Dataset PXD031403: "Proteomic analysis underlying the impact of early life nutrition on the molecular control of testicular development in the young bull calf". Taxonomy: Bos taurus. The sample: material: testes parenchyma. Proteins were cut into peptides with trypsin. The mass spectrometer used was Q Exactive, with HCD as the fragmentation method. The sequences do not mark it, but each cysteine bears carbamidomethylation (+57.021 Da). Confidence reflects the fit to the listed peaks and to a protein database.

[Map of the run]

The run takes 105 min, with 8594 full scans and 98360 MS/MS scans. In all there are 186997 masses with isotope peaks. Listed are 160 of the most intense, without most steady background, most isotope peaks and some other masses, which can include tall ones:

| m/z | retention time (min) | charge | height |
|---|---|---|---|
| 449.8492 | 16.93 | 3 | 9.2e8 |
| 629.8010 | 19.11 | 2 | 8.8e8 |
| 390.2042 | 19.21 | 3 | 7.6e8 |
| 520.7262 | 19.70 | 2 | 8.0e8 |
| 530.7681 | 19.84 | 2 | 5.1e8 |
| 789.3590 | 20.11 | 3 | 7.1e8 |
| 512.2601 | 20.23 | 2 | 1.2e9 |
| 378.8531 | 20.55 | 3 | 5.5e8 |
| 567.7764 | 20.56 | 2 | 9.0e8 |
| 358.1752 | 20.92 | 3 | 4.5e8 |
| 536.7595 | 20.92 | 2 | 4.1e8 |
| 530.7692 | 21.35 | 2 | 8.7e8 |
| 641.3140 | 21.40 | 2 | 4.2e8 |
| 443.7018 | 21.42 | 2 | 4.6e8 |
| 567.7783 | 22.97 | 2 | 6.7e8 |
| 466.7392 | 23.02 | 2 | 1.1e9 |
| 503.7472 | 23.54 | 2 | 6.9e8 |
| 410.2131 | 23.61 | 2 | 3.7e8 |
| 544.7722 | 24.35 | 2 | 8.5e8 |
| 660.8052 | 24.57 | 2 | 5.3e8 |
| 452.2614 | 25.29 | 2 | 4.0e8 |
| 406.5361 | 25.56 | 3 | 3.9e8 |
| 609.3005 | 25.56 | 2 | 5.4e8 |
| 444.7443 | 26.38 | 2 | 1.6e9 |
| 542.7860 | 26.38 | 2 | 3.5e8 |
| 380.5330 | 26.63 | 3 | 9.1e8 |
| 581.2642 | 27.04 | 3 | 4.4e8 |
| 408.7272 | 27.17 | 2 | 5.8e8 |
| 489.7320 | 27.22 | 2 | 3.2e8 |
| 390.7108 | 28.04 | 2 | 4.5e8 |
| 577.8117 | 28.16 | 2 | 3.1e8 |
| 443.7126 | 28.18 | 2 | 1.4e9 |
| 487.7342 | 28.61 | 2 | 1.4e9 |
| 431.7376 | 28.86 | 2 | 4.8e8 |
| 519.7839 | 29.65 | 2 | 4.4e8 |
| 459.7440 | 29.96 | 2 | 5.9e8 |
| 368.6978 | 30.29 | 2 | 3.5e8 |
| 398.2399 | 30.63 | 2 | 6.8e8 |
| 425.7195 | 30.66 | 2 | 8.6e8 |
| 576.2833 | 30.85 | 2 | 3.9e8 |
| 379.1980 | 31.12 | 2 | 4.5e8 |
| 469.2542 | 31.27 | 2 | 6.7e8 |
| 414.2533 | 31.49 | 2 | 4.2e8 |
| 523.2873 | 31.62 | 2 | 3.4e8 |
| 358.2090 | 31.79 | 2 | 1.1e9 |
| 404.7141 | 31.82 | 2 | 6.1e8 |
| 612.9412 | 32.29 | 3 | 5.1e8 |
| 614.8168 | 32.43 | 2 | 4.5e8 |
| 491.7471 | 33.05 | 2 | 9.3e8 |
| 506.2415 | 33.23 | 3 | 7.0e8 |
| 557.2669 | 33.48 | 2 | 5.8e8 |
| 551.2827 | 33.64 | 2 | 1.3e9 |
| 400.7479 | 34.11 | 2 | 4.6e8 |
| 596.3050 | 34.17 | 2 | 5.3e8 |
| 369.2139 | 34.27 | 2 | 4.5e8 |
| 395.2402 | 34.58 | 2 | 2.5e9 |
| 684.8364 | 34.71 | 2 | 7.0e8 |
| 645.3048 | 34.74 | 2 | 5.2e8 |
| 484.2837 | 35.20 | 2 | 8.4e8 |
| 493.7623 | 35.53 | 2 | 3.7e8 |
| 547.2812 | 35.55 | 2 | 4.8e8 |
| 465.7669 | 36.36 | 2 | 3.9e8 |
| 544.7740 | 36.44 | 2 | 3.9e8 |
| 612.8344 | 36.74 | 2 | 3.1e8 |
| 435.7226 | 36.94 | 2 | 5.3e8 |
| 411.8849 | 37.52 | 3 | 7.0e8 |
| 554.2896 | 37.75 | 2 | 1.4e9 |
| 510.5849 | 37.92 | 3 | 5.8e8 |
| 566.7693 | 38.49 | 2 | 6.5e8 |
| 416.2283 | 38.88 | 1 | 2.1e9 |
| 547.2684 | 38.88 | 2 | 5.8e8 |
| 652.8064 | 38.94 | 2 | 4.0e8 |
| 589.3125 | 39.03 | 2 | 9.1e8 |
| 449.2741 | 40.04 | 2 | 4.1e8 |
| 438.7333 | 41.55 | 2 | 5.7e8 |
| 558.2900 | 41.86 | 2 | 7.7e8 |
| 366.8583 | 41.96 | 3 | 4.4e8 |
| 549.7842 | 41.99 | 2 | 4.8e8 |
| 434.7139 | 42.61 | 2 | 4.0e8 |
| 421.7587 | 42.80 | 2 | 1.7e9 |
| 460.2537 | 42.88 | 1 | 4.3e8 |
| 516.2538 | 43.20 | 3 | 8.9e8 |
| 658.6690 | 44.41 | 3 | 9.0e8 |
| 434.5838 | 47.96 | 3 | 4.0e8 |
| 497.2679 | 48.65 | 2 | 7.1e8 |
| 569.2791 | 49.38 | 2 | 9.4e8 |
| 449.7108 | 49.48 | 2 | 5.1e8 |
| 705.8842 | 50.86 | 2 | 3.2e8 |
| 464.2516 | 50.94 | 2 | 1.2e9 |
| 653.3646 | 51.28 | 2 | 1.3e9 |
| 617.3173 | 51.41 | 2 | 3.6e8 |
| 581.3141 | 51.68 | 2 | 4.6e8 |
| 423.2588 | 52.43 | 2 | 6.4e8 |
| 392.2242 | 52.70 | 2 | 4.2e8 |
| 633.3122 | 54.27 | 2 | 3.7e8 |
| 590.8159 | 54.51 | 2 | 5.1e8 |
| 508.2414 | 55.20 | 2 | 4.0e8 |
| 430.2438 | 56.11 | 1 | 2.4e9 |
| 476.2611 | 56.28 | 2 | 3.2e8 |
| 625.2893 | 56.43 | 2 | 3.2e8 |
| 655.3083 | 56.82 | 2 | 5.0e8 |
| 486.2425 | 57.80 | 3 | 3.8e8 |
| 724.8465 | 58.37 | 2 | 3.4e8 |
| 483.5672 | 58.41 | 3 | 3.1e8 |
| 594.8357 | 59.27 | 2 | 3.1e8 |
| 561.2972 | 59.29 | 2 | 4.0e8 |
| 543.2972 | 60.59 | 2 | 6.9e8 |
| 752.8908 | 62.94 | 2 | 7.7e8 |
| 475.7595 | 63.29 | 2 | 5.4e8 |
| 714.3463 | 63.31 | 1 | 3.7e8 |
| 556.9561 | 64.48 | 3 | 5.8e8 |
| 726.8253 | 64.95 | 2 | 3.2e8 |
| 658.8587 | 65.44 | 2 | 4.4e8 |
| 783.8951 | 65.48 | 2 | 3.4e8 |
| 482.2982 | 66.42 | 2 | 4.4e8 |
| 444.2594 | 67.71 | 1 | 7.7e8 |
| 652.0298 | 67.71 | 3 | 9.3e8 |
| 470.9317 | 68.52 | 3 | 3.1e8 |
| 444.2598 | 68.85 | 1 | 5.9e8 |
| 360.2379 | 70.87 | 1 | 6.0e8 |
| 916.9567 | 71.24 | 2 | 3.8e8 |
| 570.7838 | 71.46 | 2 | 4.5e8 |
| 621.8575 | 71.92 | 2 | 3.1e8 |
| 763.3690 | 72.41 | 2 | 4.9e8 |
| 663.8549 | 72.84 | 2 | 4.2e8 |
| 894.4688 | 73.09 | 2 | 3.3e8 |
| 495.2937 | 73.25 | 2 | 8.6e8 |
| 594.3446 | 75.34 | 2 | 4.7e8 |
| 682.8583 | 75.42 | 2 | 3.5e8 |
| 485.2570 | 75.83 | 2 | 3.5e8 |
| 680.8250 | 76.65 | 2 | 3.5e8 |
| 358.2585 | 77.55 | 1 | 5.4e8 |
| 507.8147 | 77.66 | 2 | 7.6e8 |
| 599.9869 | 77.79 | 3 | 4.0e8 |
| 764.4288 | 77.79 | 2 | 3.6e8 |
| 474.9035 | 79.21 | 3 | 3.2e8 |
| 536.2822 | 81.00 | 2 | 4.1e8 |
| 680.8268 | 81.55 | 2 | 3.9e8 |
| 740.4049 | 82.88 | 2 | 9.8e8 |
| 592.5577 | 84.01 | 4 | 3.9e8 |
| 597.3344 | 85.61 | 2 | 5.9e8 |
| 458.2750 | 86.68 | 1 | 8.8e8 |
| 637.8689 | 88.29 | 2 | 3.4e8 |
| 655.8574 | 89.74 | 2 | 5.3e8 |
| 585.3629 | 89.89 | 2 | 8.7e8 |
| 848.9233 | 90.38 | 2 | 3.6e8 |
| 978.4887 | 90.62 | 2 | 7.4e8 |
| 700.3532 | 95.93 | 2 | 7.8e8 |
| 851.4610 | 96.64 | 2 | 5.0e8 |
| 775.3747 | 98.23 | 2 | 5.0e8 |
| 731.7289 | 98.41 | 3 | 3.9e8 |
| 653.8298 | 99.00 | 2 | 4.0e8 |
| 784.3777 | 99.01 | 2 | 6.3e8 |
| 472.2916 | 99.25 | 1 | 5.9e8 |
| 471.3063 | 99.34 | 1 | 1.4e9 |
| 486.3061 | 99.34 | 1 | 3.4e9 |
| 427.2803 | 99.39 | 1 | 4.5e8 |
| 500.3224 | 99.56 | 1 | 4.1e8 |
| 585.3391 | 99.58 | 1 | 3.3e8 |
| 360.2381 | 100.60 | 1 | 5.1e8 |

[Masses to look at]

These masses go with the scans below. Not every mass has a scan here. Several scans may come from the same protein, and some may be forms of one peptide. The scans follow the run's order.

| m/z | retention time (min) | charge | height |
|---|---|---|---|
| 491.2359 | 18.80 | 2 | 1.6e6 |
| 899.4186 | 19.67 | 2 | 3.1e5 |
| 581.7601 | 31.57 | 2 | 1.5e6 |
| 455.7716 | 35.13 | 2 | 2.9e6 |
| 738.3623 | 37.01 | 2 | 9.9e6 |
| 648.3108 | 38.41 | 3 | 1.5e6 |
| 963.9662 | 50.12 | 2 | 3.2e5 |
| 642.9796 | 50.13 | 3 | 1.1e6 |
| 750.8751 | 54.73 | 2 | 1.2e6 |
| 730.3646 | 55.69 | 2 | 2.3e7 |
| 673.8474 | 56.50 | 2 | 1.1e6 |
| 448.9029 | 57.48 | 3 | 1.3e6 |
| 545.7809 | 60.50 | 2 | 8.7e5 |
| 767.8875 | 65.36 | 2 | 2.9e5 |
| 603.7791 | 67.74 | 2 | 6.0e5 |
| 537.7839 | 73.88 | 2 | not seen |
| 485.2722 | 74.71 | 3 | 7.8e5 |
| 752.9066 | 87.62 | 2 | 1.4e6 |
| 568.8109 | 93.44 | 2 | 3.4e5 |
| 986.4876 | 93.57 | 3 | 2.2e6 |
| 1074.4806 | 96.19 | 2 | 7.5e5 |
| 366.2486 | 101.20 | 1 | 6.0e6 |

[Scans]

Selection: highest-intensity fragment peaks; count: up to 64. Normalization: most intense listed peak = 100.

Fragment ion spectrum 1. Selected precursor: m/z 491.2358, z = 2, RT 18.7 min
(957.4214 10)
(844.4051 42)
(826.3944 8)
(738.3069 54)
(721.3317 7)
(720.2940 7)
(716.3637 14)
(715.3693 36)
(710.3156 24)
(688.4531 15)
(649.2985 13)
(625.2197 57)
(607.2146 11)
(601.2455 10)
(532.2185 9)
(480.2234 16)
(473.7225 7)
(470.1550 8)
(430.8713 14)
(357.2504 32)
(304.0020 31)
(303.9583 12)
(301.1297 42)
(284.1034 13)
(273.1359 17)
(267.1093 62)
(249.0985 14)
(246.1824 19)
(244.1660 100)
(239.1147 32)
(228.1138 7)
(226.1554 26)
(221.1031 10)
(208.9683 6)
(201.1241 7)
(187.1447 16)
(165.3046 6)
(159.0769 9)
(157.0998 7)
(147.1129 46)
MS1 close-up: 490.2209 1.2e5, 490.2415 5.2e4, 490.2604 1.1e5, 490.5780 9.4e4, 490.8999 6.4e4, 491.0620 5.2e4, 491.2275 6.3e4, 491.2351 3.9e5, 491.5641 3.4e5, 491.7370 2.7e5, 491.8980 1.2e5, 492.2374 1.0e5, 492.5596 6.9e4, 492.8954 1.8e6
Proposed peptide: HEGEGDLPK [0.99]
Protein: PWWP domain containing 3B (PWWP3B, E1BJ16)
Peaks accounted for: y1 at 147.1129; y2-18 at 226.1554; a2 at 239.1147; y2 at 244.1660; b2-18 at 249.0985; b2 at 267.1093; y3 at 357.2504; b6-18 at 607.2146; b6 at 625.2197; a7 at 710.3156; y7 at 715.3693; b7-18 at 720.2940; b7 at 738.3069; y8-18 at 826.3944; y8 at 844.4051

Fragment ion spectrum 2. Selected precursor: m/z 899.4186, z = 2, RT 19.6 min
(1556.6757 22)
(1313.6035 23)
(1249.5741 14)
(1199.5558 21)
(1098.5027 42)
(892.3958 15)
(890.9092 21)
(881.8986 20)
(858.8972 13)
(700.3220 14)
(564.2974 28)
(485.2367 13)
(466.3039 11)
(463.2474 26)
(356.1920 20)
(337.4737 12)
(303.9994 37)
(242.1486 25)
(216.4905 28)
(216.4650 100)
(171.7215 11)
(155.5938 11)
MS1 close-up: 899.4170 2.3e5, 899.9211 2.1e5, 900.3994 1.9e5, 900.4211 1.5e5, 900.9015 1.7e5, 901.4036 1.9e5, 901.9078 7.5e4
Proposed peptide: LQNENTGGSM(ox)SVTSQTK [0.90]
Protein: PWWP domain containing 3B (PWWP3B, E1BJ16)
Peaks accounted for: b2 at 242.1486; b3 at 356.1920; y4 at 463.2474; b4 at 485.2367; y5 at 564.2974; b6 at 700.3220; p-17^2+ at 890.9092; y11 at 1098.5027; y12 at 1199.5558; y13 at 1313.6035; y15 at 1556.6757

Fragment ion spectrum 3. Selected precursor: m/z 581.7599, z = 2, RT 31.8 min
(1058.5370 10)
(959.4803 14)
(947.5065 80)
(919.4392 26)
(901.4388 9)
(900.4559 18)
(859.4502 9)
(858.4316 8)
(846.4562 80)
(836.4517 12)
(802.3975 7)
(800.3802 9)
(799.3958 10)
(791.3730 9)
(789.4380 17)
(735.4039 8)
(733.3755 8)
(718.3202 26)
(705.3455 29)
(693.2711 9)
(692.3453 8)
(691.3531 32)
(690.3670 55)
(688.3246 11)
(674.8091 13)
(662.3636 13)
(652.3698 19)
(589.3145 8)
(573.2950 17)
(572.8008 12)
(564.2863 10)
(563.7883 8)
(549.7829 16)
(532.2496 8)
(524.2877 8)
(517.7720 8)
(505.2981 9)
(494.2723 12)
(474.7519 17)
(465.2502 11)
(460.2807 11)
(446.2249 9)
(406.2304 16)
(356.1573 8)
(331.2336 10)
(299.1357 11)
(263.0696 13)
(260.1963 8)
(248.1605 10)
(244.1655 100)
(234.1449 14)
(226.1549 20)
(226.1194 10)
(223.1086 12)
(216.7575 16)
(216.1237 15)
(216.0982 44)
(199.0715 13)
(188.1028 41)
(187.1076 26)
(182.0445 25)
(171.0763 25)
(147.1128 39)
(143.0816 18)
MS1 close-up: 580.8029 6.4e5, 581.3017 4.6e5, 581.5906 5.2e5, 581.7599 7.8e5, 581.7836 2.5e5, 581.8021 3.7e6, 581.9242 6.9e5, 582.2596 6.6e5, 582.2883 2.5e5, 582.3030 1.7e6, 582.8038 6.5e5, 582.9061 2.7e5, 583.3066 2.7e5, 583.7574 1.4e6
Proposed peptide: DM(ox)TM(ox)FVTASK [0.90]
Protein: Eukaryotic translation initiation factor 3 subunit I (EIF3I, Q5E966)
Peaks accounted for: y1 at 147.1128; b2-64 at 199.0715; y2 at 234.1449; b2 at 263.0696; y4 at 406.2304; y5 at 505.2981; y6 at 652.3698; y7-64 at 735.4039; y7 at 799.3958; y8-64 at 836.4517; y8 at 900.4559
Likely also present: NTTGVTEEALK/2 at m/z 581.80, with b2 at 216.0982; y2 at 260.1963; y3 at 331.2336; y6 at 690.3670; y7 at 789.4380; y8 at 846.4562; y9 at 947.5065

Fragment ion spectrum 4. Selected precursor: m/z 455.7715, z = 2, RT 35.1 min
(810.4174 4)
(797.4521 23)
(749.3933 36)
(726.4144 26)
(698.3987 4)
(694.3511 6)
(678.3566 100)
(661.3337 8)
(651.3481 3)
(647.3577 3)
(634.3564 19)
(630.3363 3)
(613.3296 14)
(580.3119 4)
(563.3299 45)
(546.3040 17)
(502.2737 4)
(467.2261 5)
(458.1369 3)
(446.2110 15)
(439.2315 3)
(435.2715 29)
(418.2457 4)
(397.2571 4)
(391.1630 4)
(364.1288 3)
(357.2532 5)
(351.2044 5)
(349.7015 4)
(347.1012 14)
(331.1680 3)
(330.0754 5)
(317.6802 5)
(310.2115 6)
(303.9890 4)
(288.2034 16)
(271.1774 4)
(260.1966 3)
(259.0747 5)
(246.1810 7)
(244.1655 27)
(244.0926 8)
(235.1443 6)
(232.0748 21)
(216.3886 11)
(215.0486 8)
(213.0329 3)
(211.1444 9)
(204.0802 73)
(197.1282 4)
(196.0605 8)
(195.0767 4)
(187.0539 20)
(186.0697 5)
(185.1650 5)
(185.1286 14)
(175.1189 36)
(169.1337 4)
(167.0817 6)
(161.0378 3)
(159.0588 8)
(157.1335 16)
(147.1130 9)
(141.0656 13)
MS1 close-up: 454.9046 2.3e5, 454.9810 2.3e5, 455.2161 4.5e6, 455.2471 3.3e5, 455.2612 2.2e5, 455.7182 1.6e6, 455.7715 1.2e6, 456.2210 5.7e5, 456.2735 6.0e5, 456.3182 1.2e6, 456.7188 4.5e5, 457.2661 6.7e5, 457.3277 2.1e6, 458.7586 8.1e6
Proposed peptide: IALSEHLK [0.90]
Protein: Endothelin-1 receptor (EDNRA, P21450)
Peaks accounted for: y1 at 147.1130; a2 at 157.1335; b2 at 185.1286; y2 at 260.1966; y3 at 397.2571; y5 at 613.3296; b6 at 651.3481; y6 at 726.4144; y7 at 797.4521
Likely also present: CADQFIR/2 at m/z 455.22, with y1 at 175.1189; b2 at 232.0748; y2 at 288.2034; b3 at 347.1012; y3 at 435.2715; y4 at 563.3299; y5 at 678.3566; y6 at 749.3933

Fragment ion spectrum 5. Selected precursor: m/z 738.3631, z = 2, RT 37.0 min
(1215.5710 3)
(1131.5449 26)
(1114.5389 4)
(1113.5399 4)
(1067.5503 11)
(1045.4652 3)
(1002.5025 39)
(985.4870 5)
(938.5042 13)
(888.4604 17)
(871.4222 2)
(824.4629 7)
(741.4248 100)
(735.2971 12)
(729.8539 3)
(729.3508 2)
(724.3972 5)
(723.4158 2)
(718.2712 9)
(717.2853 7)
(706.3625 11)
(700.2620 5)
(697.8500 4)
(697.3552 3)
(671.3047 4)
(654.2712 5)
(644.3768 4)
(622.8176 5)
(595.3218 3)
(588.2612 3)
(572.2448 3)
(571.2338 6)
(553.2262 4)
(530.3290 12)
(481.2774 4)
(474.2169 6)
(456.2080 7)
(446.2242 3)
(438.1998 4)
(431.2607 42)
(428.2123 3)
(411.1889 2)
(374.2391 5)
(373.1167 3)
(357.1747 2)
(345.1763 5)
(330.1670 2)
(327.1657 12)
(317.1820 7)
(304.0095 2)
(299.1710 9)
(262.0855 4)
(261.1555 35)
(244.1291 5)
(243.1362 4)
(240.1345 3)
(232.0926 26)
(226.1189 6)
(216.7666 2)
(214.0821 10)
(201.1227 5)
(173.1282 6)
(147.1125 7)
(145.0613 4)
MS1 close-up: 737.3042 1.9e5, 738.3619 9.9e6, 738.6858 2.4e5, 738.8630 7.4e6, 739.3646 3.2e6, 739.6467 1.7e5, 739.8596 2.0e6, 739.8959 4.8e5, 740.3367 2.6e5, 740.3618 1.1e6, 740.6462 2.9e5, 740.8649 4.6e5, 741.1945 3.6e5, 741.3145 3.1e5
Proposed peptide: SGSLENM(ox)PNVGINK [0.99]
Protein: Biliverdin reductase A (BLVRA, A0AAA9T1Q1)
Peaks accounted for: b2 at 145.0613; y1 at 147.1125; int. SL-28 at 173.1282; int. SL at 201.1227; b3-18 at 214.0821; b3 at 232.0926; y2-17 at 244.1291; y2 at 261.1555; int. NM(ox) at 262.0855; a4 at 317.1820; b4-18 at 327.1657; int. SLE at 330.1670; b4 at 345.1763; int. LEN at 357.1747; y3 at 374.2391; y4 at 431.2607; a5 at 446.2242; b5-18 at 456.2080; b5 at 474.2169; int. PNVGI at 481.2774; y5 at 530.3290; b6-17 at 571.2338; b6 at 588.2612; int. PNVGIN at 595.3218; y11^2+ at 622.8176; y6 at 644.3768; p-64^2+ at 706.3625; b7-18 at 717.2853; b7-17 at 718.2712; y7-17 at 724.3972; p-18^2+ at 729.3508; p-17^2+ at 729.8539; b7 at 735.2971; y7 at 741.4248; y8-64 at 824.4629; y8 at 888.4604; y9-64 at 938.5042; y9 at 1002.5025; b10 at 1045.4652; y10-64 at 1067.5503; y10-18 at 1113.5399; y10-18 M+1 at 1114.5389; y10 at 1131.5449; b12 at 1215.5710

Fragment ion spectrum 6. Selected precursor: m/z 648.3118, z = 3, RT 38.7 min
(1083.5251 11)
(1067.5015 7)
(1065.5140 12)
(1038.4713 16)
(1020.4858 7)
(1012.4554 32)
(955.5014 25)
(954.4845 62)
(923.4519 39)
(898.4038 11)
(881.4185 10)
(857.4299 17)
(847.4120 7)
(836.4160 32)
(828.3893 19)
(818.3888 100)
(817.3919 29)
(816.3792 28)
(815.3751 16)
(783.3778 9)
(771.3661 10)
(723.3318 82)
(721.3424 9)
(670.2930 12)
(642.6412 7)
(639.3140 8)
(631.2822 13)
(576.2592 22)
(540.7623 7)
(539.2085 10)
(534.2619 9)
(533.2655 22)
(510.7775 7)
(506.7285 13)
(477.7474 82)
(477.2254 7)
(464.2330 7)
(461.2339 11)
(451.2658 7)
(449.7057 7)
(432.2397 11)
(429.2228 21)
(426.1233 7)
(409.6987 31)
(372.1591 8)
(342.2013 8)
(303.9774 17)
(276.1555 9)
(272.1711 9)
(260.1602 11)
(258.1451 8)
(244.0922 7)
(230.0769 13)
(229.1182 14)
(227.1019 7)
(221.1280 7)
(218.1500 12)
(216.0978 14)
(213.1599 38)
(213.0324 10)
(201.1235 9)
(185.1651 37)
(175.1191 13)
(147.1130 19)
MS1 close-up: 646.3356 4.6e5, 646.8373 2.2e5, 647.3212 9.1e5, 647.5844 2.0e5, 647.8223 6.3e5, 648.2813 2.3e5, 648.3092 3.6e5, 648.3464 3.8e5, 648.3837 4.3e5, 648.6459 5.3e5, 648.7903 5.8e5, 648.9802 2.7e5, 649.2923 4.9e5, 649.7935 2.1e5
Proposed peptide: SQVHAM(ox)IDNIPNETETK [0.95]; else SQVHAM(ox)IDNIPNETTEK [0.05]
Two adjacent residues could be the other way round.
Protein: PWWP domain containing 3B (PWWP3B, E1BJ16)
Peaks accounted for (best match): y1 at 147.1130; b2 at 216.0978; y7^2+ at 409.6987; b8^2+ at 449.7057; b9^2+ at 506.7285; p-17^3+ at 642.6412; b6 at 670.2930; y6 at 721.3424; b7 at 783.3778; y7 at 818.3888; b8 at 898.4038; b9 at 1012.4554
Likely also present: GSNDSIFDNEAK/2 at m/z 648.79, with y2 at 218.1500; y4 at 461.2339; y5 at 576.2592; y6 at 723.3318; y7 at 836.4160; y8 at 923.4519; y9 at 1038.4713

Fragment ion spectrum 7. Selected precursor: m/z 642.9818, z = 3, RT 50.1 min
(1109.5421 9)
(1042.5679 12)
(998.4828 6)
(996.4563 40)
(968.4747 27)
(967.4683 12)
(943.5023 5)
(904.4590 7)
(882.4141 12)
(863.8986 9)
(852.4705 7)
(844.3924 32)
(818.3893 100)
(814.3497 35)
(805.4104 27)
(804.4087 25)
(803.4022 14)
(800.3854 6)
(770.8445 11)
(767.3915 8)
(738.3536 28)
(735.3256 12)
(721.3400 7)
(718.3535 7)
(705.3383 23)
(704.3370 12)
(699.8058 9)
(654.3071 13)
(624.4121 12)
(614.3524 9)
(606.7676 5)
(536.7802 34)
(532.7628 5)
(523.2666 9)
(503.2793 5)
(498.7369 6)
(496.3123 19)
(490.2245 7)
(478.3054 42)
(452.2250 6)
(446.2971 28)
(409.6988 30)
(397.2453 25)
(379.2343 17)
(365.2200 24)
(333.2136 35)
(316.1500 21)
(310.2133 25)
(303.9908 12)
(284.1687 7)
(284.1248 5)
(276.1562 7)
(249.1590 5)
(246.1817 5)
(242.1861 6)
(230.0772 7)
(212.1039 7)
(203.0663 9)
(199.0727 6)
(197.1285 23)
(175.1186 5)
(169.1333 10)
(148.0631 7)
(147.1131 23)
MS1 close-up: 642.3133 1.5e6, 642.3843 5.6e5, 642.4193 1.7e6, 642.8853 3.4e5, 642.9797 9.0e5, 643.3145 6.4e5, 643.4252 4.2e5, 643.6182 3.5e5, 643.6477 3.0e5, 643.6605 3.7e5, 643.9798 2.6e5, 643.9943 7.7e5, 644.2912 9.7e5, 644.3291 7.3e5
Against scan 6, this peptide measures about 15.99 Da lighter. Shared peaks include that scan's y1, y6, y7 and y7^2+. Moved by the same mass, divided by the ion's charge: that scan's b6 to 654.3071, b7 to 767.3915, b8 to 882.4141, b9 to 996.4563, b9^2+ to 498.7369.
Proposed peptide: SQVHAMIDNIPNETETK [0.98]
Protein: PWWP domain containing 3B (PWWP3B, E1BJ16)
Peaks accounted for: y1 at 147.1131; b2-17 at 199.0727; y7^2+ at 409.6988; b4 at 452.2250; b9-17^2+ at 490.2245; b9^2+ at 498.7369; b5 at 523.2666; b6 at 654.3071; y6 at 721.3400; y13^2+ at 738.3536; b7 at 767.3915; y7-18 at 800.3854; y7 at 818.3893; b8 at 882.4141; b9 at 996.4563; b10 at 1109.5421

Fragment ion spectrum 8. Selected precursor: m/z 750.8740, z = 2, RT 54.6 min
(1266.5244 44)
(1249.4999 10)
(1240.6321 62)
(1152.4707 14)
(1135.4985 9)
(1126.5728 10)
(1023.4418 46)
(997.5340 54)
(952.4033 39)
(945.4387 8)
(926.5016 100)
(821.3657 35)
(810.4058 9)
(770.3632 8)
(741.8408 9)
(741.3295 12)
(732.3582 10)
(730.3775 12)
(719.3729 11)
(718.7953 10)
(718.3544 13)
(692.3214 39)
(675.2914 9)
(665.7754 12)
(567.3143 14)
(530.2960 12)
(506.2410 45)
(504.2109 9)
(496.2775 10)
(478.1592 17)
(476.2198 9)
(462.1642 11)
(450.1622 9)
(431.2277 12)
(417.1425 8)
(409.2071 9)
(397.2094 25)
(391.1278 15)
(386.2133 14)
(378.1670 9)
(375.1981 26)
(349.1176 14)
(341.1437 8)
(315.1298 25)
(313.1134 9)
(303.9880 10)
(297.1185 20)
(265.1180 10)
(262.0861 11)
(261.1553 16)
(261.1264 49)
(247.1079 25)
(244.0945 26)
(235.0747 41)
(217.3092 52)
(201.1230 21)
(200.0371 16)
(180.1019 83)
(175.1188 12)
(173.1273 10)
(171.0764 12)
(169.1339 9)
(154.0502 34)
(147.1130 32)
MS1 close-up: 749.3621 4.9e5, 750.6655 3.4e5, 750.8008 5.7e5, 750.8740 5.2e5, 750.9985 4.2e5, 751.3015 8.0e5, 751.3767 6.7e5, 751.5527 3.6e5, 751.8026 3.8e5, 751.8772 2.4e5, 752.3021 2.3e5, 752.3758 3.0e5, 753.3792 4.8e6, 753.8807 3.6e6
Proposed peptide: LM(ox)NEAPVYAVYSK [0.99]
Protein: Signal transducing adaptor molecule 2 (STAM2, G3N315)
Peaks accounted for: y1 at 147.1130; b2 at 261.1264; int. NEA-18 at 297.1185; int. NEA at 315.1298; int. M(ox)NE at 391.1278; y3 at 397.2094; int. APVY at 431.2277; int. M(ox)NEA at 462.1642; a4 at 476.2198; y4 at 496.2775; b4 at 504.2109; int. PVYAV at 530.2960; y5 at 567.3143; y6 at 730.3775; y8 at 926.5016; y9 at 997.5340; y10 at 1126.5728; y11 at 1240.6321

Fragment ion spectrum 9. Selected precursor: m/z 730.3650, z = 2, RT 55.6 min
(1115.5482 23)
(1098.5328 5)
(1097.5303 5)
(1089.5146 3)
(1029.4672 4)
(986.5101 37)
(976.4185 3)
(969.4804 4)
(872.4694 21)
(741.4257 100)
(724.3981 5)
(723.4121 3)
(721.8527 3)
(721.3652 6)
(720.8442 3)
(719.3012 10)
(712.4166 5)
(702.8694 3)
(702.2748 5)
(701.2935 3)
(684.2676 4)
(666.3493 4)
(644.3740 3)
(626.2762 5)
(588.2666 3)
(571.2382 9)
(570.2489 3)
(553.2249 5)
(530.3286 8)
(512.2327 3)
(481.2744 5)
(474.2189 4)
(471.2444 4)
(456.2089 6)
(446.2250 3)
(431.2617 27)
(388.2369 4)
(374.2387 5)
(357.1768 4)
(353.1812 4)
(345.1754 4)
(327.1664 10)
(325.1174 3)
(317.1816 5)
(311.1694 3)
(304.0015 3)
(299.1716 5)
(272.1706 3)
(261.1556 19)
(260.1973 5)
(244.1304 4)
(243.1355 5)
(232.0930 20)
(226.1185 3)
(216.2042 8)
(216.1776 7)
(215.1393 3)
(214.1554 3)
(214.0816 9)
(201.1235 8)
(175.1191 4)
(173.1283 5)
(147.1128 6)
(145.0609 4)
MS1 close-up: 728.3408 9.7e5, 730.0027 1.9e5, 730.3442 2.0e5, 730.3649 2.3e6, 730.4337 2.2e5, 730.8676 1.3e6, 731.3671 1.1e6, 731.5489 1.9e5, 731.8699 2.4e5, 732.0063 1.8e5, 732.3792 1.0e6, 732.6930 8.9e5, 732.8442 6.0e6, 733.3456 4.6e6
Relative to scan 5, the neutral mass is about 16.00 Da lighter. The peaks in common include scan 5's b6, y1, y2, y3, y4, y5, y6 and y7. Moved by the same mass: scan 5's b7 to 719.3012, b10 to 1029.4672, y8 to 872.4694, y9 to 986.5101, y10 to 1115.5482.
Proposed peptide: SGSLENMPNVGINK [0.99]
Protein: Biliverdin reductase A (BLVRA, A0AAA9T1Q1)
Peaks accounted for: b2 at 145.0609; y1 at 147.1128; int. SL-28 at 173.1283; int. SL at 201.1235; b3-18 at 214.0816; int. LE-28 at 215.1393; b3 at 232.0930; int. LE at 243.1355; y2-17 at 244.1304; y2 at 261.1556; int. PNV at 311.1694; a4 at 317.1816; b4-18 at 327.1664; b4 at 345.1754; int. LEN at 357.1768; y3 at 374.2387; y4 at 431.2617; a5 at 446.2250; b5-18 at 456.2089; b5 at 474.2189; int. PNVGI at 481.2744; y5 at 530.3286; b6-18 at 570.2489; b6-17 at 571.2382; b6 at 588.2666; y6 at 644.3740; b7-18 at 701.2935; b7-17 at 702.2748; b7 at 719.3012; p-18^2+ at 721.3652; p-17^2+ at 721.8527; y7-17 at 724.3981; y7 at 741.4257; y8 at 872.4694; y9-17 at 969.4804; y9 at 986.5101; b10 at 1029.4672; y10-17 at 1098.5328; y10 at 1115.5482

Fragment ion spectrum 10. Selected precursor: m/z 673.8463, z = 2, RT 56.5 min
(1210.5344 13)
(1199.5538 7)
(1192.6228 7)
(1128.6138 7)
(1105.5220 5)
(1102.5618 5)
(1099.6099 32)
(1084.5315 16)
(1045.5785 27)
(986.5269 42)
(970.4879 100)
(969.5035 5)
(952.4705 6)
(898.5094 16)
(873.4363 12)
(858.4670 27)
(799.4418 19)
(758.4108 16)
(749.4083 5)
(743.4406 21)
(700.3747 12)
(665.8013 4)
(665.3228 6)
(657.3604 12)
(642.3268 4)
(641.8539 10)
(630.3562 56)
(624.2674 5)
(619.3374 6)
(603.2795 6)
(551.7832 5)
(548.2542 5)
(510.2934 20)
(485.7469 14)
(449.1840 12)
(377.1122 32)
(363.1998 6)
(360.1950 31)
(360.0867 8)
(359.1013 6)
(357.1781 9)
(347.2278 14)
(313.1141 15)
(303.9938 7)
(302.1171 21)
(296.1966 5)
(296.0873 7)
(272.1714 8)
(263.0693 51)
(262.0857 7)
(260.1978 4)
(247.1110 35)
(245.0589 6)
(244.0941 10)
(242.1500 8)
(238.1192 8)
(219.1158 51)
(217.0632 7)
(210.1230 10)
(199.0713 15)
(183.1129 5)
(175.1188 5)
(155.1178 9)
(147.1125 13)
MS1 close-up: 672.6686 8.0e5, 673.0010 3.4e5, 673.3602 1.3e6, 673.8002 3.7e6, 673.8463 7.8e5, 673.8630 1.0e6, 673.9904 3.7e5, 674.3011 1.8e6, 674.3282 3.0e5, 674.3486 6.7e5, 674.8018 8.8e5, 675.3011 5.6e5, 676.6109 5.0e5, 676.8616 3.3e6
Proposed peptide: no peptide assigned
Part of the spectrum fits: M(ox)DNPDTFYSLK/2 at m/z 673.80, with y1 at 147.1125; y2 at 260.1978; b2 at 263.0693; y3 at 347.2278; b3 at 377.1122; y4 at 510.2934; y5 at 657.3604; y6 at 758.4108; y7 at 873.4363; y8 at 970.4879; y9 at 1084.5315; y10 at 1199.5538

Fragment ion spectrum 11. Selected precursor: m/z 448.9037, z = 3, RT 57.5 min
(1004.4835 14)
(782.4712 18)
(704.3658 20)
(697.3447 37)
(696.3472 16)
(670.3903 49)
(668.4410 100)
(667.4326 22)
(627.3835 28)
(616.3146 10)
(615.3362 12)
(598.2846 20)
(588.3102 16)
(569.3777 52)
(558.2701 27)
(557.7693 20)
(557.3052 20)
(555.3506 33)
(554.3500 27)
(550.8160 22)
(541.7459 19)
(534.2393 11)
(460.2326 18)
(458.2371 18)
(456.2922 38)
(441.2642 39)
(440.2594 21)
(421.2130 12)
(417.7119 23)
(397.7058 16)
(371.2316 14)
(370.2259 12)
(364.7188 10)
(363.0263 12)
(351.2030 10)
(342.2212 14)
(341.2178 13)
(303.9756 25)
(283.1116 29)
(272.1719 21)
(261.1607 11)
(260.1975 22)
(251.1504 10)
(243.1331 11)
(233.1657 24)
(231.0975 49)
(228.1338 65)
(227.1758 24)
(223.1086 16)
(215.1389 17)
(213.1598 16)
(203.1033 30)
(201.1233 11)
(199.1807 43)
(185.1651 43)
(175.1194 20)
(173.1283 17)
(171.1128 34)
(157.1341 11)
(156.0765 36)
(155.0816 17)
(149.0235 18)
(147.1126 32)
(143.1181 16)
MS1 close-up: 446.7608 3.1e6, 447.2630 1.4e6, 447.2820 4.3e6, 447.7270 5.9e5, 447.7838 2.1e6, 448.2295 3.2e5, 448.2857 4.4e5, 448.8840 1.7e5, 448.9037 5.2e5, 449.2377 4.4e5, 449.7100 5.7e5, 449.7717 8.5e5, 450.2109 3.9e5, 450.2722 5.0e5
Proposed peptide: IVQYHWEELK [0.99]
Protein: KIAA0319 like (KIAA0319L, A0AAA9SJ57)
Peaks accounted for: y1 at 147.1126; a2 at 185.1651; b2 at 213.1598; y2 at 260.1975; b3 at 341.2178; y3-18 at 371.2316; y6^2+ at 421.2130; y8-18^2+ at 557.7693; y8-18^2+ M+1 at 558.2701; y9^2+ at 616.3146; y5 at 704.3658; y7 at 1004.4835

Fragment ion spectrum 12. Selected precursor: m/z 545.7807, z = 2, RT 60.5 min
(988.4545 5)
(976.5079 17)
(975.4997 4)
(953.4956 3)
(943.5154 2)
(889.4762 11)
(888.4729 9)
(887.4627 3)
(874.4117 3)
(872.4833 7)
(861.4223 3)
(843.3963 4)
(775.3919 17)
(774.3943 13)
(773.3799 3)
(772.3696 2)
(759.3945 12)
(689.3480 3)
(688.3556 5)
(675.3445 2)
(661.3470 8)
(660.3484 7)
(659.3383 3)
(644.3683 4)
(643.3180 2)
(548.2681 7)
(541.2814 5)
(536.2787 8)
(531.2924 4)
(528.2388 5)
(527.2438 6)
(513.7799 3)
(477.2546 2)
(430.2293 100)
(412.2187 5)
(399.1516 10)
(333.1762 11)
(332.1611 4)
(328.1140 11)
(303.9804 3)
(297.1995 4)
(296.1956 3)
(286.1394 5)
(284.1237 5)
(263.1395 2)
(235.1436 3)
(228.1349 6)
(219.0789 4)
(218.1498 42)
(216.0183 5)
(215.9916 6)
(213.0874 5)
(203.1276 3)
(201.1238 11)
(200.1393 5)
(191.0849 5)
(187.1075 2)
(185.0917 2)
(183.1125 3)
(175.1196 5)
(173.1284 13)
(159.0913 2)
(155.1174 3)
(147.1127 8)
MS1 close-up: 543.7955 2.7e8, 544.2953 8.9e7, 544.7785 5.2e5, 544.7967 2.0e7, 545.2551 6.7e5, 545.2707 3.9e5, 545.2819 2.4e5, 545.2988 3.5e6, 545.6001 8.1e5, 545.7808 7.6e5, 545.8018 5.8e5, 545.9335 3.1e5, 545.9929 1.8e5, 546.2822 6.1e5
Proposed peptide: M(ox)ALDILNER [0.90]
Protein: PWWP domain containing 3B (PWWP3B, E1BJ16)
Peaks accounted for: y1 at 175.1196; a2 at 191.0849; b2 at 219.0789; b3 at 332.1611; p-64^2+ at 513.7799; y4 at 531.2924; y5 at 644.3683; y6 at 759.3945; y7 at 872.4833; y8 at 943.5154
Likely also present: LGDVYVNDAFGTAHR/3 at m/z 545.60, with b3 at 286.1394; y5 at 541.2814; b5 at 548.2681; y8 at 874.4117; y9 at 988.4545

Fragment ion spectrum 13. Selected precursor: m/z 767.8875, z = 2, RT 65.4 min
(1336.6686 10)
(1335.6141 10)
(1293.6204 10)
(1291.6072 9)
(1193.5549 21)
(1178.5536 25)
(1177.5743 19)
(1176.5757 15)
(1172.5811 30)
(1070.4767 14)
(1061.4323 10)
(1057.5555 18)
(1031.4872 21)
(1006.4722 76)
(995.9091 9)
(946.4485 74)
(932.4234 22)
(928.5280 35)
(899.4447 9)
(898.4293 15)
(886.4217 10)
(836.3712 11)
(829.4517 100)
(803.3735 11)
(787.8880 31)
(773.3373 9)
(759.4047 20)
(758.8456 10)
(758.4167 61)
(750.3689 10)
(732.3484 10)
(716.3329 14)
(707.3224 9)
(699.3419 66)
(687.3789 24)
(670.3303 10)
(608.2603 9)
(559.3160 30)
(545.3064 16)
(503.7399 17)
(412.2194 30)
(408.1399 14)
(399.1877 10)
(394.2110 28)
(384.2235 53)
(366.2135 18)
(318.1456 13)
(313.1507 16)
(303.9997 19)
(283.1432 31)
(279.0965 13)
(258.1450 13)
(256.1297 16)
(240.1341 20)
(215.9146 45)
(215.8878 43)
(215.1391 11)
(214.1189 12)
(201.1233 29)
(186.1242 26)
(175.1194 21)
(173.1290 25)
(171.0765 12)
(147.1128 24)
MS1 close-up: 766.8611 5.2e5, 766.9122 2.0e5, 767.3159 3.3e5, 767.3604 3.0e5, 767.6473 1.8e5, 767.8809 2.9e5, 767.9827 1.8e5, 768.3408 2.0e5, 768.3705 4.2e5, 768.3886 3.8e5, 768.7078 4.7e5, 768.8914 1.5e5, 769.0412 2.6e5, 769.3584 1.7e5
Proposed peptide: ASVVFVEANMNPEK [0.90]
Protein: PWWP domain containing 3B (PWWP3B, E1BJ16)
Peaks accounted for: y1 at 147.1128; b3-18 at 240.1341; b3 at 258.1450; y7 at 803.3735; y8 at 932.4234; y9 at 1031.4872; y10 at 1178.5536

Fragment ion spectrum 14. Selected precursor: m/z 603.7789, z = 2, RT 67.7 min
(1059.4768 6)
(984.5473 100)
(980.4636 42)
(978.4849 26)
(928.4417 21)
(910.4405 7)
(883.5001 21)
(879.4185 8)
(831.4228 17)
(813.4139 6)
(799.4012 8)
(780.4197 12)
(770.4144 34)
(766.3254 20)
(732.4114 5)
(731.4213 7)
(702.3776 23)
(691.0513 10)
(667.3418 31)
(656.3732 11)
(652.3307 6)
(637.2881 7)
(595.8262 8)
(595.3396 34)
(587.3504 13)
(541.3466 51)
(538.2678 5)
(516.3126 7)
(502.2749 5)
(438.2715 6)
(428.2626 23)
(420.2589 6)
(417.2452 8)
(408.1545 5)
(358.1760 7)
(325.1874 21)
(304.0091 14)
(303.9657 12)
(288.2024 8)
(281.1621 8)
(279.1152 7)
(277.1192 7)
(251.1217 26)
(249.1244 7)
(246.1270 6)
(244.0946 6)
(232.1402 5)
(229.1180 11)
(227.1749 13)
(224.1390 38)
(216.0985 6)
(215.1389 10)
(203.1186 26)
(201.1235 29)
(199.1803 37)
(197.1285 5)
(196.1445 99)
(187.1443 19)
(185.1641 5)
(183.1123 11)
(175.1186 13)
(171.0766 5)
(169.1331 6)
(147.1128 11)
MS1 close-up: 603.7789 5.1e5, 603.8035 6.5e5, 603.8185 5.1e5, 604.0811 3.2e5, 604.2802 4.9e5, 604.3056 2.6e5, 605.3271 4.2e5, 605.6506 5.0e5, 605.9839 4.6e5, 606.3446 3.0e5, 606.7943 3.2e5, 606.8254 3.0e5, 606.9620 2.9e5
Proposed peptide: FMEFYQDVK [0.90]
Protein: Endothelin-1 receptor (EDNRA, P21450)
Peaks accounted for: y1 at 147.1128; a2 at 251.1217; b2 at 279.1152; b3 at 408.1545; y5 at 652.3307; y6 at 799.4012; y7-18 at 910.4405; y7 at 928.4417; y8 at 1059.4768
Likely also present: EVFEDAVEIR/2 at m/z 603.80, with y1 at 175.1186; b2 at 229.1180; y2 at 288.2024; y3 at 417.2452; y4 at 516.3126; y5 at 587.3504; y6 at 702.3776; y7 at 831.4228; y8 at 978.4849

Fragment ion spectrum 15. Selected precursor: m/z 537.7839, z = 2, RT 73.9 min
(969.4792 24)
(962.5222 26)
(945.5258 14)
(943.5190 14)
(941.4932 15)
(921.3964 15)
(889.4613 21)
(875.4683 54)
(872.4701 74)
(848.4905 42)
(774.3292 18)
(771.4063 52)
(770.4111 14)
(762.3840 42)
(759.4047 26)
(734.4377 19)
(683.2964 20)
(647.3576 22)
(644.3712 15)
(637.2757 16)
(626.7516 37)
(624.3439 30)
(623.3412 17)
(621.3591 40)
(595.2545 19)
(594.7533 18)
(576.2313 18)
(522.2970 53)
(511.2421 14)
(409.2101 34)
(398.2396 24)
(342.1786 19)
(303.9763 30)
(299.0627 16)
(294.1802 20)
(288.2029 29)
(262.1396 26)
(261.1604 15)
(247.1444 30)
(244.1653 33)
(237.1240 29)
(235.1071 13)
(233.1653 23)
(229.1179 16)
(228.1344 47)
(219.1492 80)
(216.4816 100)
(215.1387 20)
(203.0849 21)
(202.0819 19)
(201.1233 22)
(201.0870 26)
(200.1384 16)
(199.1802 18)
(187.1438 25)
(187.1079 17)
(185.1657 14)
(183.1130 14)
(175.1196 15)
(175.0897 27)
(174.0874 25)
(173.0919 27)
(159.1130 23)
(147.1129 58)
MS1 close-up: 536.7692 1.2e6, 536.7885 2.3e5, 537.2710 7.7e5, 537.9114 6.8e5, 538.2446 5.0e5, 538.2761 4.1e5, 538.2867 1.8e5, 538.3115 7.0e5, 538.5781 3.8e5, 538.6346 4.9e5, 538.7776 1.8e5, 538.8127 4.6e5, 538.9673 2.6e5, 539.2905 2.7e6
Relative to scan 12, the neutral mass is about 15.99 Da lighter. The peaks in common include that scan's y1, y5, y6 and y8. Shifted by that mass: that scan's b2 to 203.0849.
Proposed peptide: MALDILNER [0.90]
Protein: PWWP domain containing 3B (PWWP3B, E1BJ16)
Peaks accounted for: a2 at 175.0897; y1 at 175.1196; b2 at 203.0849; y5 at 644.3712; y6 at 759.4047; b7 at 771.4063; y8 at 943.5190
Likely also present: LNNLVLFDK/2 at m/z 538.31, with y1 at 147.1129; b2 at 228.1344; y2 at 262.1396; b3 at 342.1786; y3 at 409.2101; y5 at 621.3591; y7 at 848.4905

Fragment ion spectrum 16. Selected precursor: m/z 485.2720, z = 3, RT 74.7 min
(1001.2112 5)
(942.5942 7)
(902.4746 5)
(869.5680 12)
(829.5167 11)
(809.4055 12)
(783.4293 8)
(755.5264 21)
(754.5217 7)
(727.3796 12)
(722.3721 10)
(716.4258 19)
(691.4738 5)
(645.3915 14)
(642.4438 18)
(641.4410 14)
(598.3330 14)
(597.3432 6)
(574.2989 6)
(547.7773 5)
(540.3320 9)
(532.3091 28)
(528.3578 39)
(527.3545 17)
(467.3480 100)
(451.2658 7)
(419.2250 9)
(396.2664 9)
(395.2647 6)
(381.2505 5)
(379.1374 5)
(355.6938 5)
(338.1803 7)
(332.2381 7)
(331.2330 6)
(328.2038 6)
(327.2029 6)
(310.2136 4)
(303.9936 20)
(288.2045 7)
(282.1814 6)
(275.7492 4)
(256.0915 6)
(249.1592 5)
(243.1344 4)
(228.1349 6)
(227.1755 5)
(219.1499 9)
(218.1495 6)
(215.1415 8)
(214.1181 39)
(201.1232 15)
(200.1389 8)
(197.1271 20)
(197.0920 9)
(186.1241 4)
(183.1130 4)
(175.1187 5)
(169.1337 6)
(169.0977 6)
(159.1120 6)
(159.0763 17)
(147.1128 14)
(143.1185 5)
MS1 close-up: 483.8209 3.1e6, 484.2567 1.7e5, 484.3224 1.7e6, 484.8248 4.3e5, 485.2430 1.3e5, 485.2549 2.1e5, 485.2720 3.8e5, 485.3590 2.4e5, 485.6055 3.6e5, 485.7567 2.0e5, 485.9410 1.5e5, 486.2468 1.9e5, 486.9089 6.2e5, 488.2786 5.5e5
Proposed peptide: GTESHLLAILNGTK [0.99]
Protein: PWWP domain containing 3B (PWWP3B, E1BJ16)
Peaks accounted for: y1 at 147.1128; b2 at 159.0763; y4 at 419.2250; y5 at 532.3091; y10^2+ at 540.3320; y6 at 645.3915; y7 at 716.4258; y8 at 829.5167; y9 at 942.5942

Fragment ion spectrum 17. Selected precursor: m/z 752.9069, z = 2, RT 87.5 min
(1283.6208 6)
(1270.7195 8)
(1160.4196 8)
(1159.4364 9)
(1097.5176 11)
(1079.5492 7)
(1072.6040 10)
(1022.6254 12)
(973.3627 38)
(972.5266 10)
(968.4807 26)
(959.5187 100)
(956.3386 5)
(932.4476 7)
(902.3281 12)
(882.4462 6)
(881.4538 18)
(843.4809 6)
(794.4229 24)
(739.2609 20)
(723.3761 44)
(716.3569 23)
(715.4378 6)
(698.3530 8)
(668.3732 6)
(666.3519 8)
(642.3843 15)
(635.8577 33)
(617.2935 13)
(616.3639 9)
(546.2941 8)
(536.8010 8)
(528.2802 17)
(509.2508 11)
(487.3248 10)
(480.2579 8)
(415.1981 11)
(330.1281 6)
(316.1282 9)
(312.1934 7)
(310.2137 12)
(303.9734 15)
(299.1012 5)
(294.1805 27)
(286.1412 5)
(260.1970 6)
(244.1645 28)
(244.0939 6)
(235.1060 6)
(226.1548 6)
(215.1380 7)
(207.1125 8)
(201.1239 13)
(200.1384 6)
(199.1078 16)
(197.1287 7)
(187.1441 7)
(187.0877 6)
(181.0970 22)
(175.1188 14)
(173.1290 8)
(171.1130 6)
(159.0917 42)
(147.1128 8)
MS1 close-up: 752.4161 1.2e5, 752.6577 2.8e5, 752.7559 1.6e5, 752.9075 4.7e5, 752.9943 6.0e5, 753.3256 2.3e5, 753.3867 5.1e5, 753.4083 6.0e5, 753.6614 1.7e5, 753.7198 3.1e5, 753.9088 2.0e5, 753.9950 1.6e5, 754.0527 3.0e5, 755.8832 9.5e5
Proposed peptide: FSPTLPSDGFIVPK [0.90]
Protein: PWWP domain containing 3B (PWWP3B, E1BJ16)
Peaks accounted for: y1 at 147.1128; a2 at 207.1125; y2-18 at 226.1548; b2 at 235.1060; y2 at 244.1645; int. SPT at 286.1412; int. PTL-18 at 294.1805; int. IVP at 310.2137; int. PTL at 312.1934; b4-18 at 415.1981; y9^2+ at 480.2579; b5-18 at 528.2802; y10^2+ at 536.8010; b5 at 546.2941; int. PSDGFI at 617.2935; y12^2+ at 635.8577; y9 at 959.5187; y10 at 1072.6040; y12 at 1270.7195

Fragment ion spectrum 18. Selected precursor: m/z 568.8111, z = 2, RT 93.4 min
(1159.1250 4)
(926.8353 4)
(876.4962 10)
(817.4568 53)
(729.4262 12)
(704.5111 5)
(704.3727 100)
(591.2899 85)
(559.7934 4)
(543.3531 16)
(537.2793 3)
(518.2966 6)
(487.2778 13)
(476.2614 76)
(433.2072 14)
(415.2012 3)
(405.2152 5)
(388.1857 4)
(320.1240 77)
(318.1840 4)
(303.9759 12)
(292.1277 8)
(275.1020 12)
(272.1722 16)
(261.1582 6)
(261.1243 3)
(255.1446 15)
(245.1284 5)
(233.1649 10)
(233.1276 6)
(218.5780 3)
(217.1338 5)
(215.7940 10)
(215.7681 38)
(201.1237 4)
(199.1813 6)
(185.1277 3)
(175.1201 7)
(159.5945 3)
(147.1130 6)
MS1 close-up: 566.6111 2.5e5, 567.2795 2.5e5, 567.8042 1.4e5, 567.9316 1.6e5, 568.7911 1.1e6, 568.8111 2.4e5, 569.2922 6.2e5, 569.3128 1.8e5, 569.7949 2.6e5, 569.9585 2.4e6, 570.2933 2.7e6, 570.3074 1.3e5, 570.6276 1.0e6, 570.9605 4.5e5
Proposed peptide: YPFWPSVIK [0.90]
Protein: PWWP domain containing 3B (PWWP3B, E1BJ16)
Peaks accounted for: y1 at 147.1130; a2 at 233.1276; b2 at 261.1243; y8^2+ at 487.2778; y5 at 543.3531; y6 at 729.4262; y7 at 876.4962

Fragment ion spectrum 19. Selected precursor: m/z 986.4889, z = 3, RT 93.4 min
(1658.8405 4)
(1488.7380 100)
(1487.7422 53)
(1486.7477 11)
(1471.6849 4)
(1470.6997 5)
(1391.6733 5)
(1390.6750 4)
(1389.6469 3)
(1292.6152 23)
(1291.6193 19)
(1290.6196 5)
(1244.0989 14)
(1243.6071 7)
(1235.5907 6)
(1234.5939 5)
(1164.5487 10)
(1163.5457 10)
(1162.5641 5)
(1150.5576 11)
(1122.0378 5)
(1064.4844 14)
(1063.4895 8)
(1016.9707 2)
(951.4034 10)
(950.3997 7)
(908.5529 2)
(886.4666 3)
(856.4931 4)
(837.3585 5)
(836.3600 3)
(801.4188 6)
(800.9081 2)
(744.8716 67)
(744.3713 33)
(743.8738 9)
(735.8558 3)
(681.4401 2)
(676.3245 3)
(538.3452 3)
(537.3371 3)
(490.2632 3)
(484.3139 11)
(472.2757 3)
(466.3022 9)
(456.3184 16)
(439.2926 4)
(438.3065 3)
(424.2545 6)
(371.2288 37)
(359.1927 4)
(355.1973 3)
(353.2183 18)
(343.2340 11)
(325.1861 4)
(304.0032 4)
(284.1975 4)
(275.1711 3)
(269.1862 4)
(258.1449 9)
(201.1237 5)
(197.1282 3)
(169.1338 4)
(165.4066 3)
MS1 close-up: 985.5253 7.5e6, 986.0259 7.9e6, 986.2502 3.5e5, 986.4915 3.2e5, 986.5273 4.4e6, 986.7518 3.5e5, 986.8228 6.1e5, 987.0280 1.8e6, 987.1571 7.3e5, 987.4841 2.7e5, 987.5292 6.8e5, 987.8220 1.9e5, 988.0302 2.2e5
Proposed peptide: ITSAVWGPLGECIIAGHEGGELNQYSAK [0.60]
Protein: Eukaryotic translation initiation factor 3 subunit I (EIF3I, Q5E966), if the peptide is right
Peaks accounted for: b2-18 at 197.1282; y2-17 at 201.1237; b4-18 at 355.1973; b5 at 472.2757; y19^2+ at 1016.9707; y21^2+ at 1122.0378; y22^2+ at 1150.5576; y23-18^2+ at 1234.5939; y23^2+ at 1243.6071; y23^2+ M+1 at 1244.0989; y13 at 1389.6469
Likely also present: ISLGLPVGAVINCADNTGAK/2 at m/z 985.52, with y3 at 275.1711; b4 at 371.2288; b5 at 484.3139; y5 at 490.2632; y7 at 676.3245; y8 at 836.3600; y9 at 950.3997; y10 at 1063.4895; y13 at 1290.6196

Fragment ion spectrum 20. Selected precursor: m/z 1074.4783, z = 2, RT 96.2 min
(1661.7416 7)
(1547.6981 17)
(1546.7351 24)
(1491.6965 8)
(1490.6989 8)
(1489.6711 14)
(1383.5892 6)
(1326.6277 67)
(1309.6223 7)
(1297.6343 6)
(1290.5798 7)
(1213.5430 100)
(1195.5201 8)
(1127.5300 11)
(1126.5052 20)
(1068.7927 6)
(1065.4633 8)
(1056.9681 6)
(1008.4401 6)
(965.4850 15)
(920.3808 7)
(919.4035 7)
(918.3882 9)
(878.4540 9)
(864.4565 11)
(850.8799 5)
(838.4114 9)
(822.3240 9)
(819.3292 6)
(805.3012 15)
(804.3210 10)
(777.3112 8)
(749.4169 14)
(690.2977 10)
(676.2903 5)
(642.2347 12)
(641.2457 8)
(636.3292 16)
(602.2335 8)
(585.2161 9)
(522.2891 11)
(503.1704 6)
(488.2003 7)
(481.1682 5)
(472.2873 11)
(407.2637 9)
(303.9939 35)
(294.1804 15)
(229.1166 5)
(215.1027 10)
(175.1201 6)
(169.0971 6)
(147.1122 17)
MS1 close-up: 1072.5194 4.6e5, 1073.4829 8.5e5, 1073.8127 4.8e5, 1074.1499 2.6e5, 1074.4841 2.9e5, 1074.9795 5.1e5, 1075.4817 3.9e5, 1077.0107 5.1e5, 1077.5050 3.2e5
Proposed peptide: unassigned

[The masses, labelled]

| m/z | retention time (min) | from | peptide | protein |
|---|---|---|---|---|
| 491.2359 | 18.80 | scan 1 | HEGEGDLPK | PWWP3B |
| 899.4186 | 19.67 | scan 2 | LQNENTGGSM(ox)SVTSQTK | PWWP3B |
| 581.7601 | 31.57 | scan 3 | DM(ox)TM(ox)FVTASK | EIF3I |
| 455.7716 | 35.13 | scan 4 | IALSEHLK | EDNRA |
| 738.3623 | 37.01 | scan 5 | SGSLENM(ox)PNVGINK | BLVRA |
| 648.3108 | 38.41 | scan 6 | SQVHAM(ox)IDNIPNETETK | PWWP3B |
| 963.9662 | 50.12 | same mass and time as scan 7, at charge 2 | SQVHAMIDNIPNETETK | PWWP3B |
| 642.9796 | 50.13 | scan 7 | SQVHAMIDNIPNETETK | PWWP3B |
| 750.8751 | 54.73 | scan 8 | LM(ox)NEAPVYAVYSK | STAM2 |
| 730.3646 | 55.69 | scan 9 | SGSLENMPNVGINK | BLVRA |
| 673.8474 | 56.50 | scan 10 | not assigned | - |
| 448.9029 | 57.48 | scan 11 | IVQYHWEELK | KIAA0319 like (A0AAA9SJ57) |
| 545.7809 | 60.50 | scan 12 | M(ox)ALDILNER | PWWP3B |
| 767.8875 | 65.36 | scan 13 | ASVVFVEANMNPEK | PWWP3B |
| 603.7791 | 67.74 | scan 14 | FMEFYQDVK | EDNRA |
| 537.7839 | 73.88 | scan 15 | MALDILNER | PWWP3B |
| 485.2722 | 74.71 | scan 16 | GTESHLLAILNGTK | PWWP3B |
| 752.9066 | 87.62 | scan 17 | FSPTLPSDGFIVPK | PWWP3B |
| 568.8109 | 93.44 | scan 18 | YPFWPSVIK | PWWP3B |
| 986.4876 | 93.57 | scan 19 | ITSAVWGPLGECIIAGHEGGELNQYSAK (uncertain) | EIF3I, if the peptide is right |
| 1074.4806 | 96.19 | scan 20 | not assigned | - |
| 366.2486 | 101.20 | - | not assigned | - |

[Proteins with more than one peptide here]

- Scans 1, 2, 6, 7, 12, 13, 15, 16, 17 and 18: 8 peptides of PWWP domain containing 3B (PWWP3B, E1BJ16). These scans cover residues 92-100, 137-145, 171-187, 237-250, 401-409, 418-431, 515-531 and 563-576 of its 694 residues.
- Scans 4 and 14: 2 peptides of Endothelin-1 receptor (EDNRA, P21450). These scans cover residues 247-255 and 292-299 of its 427 residues.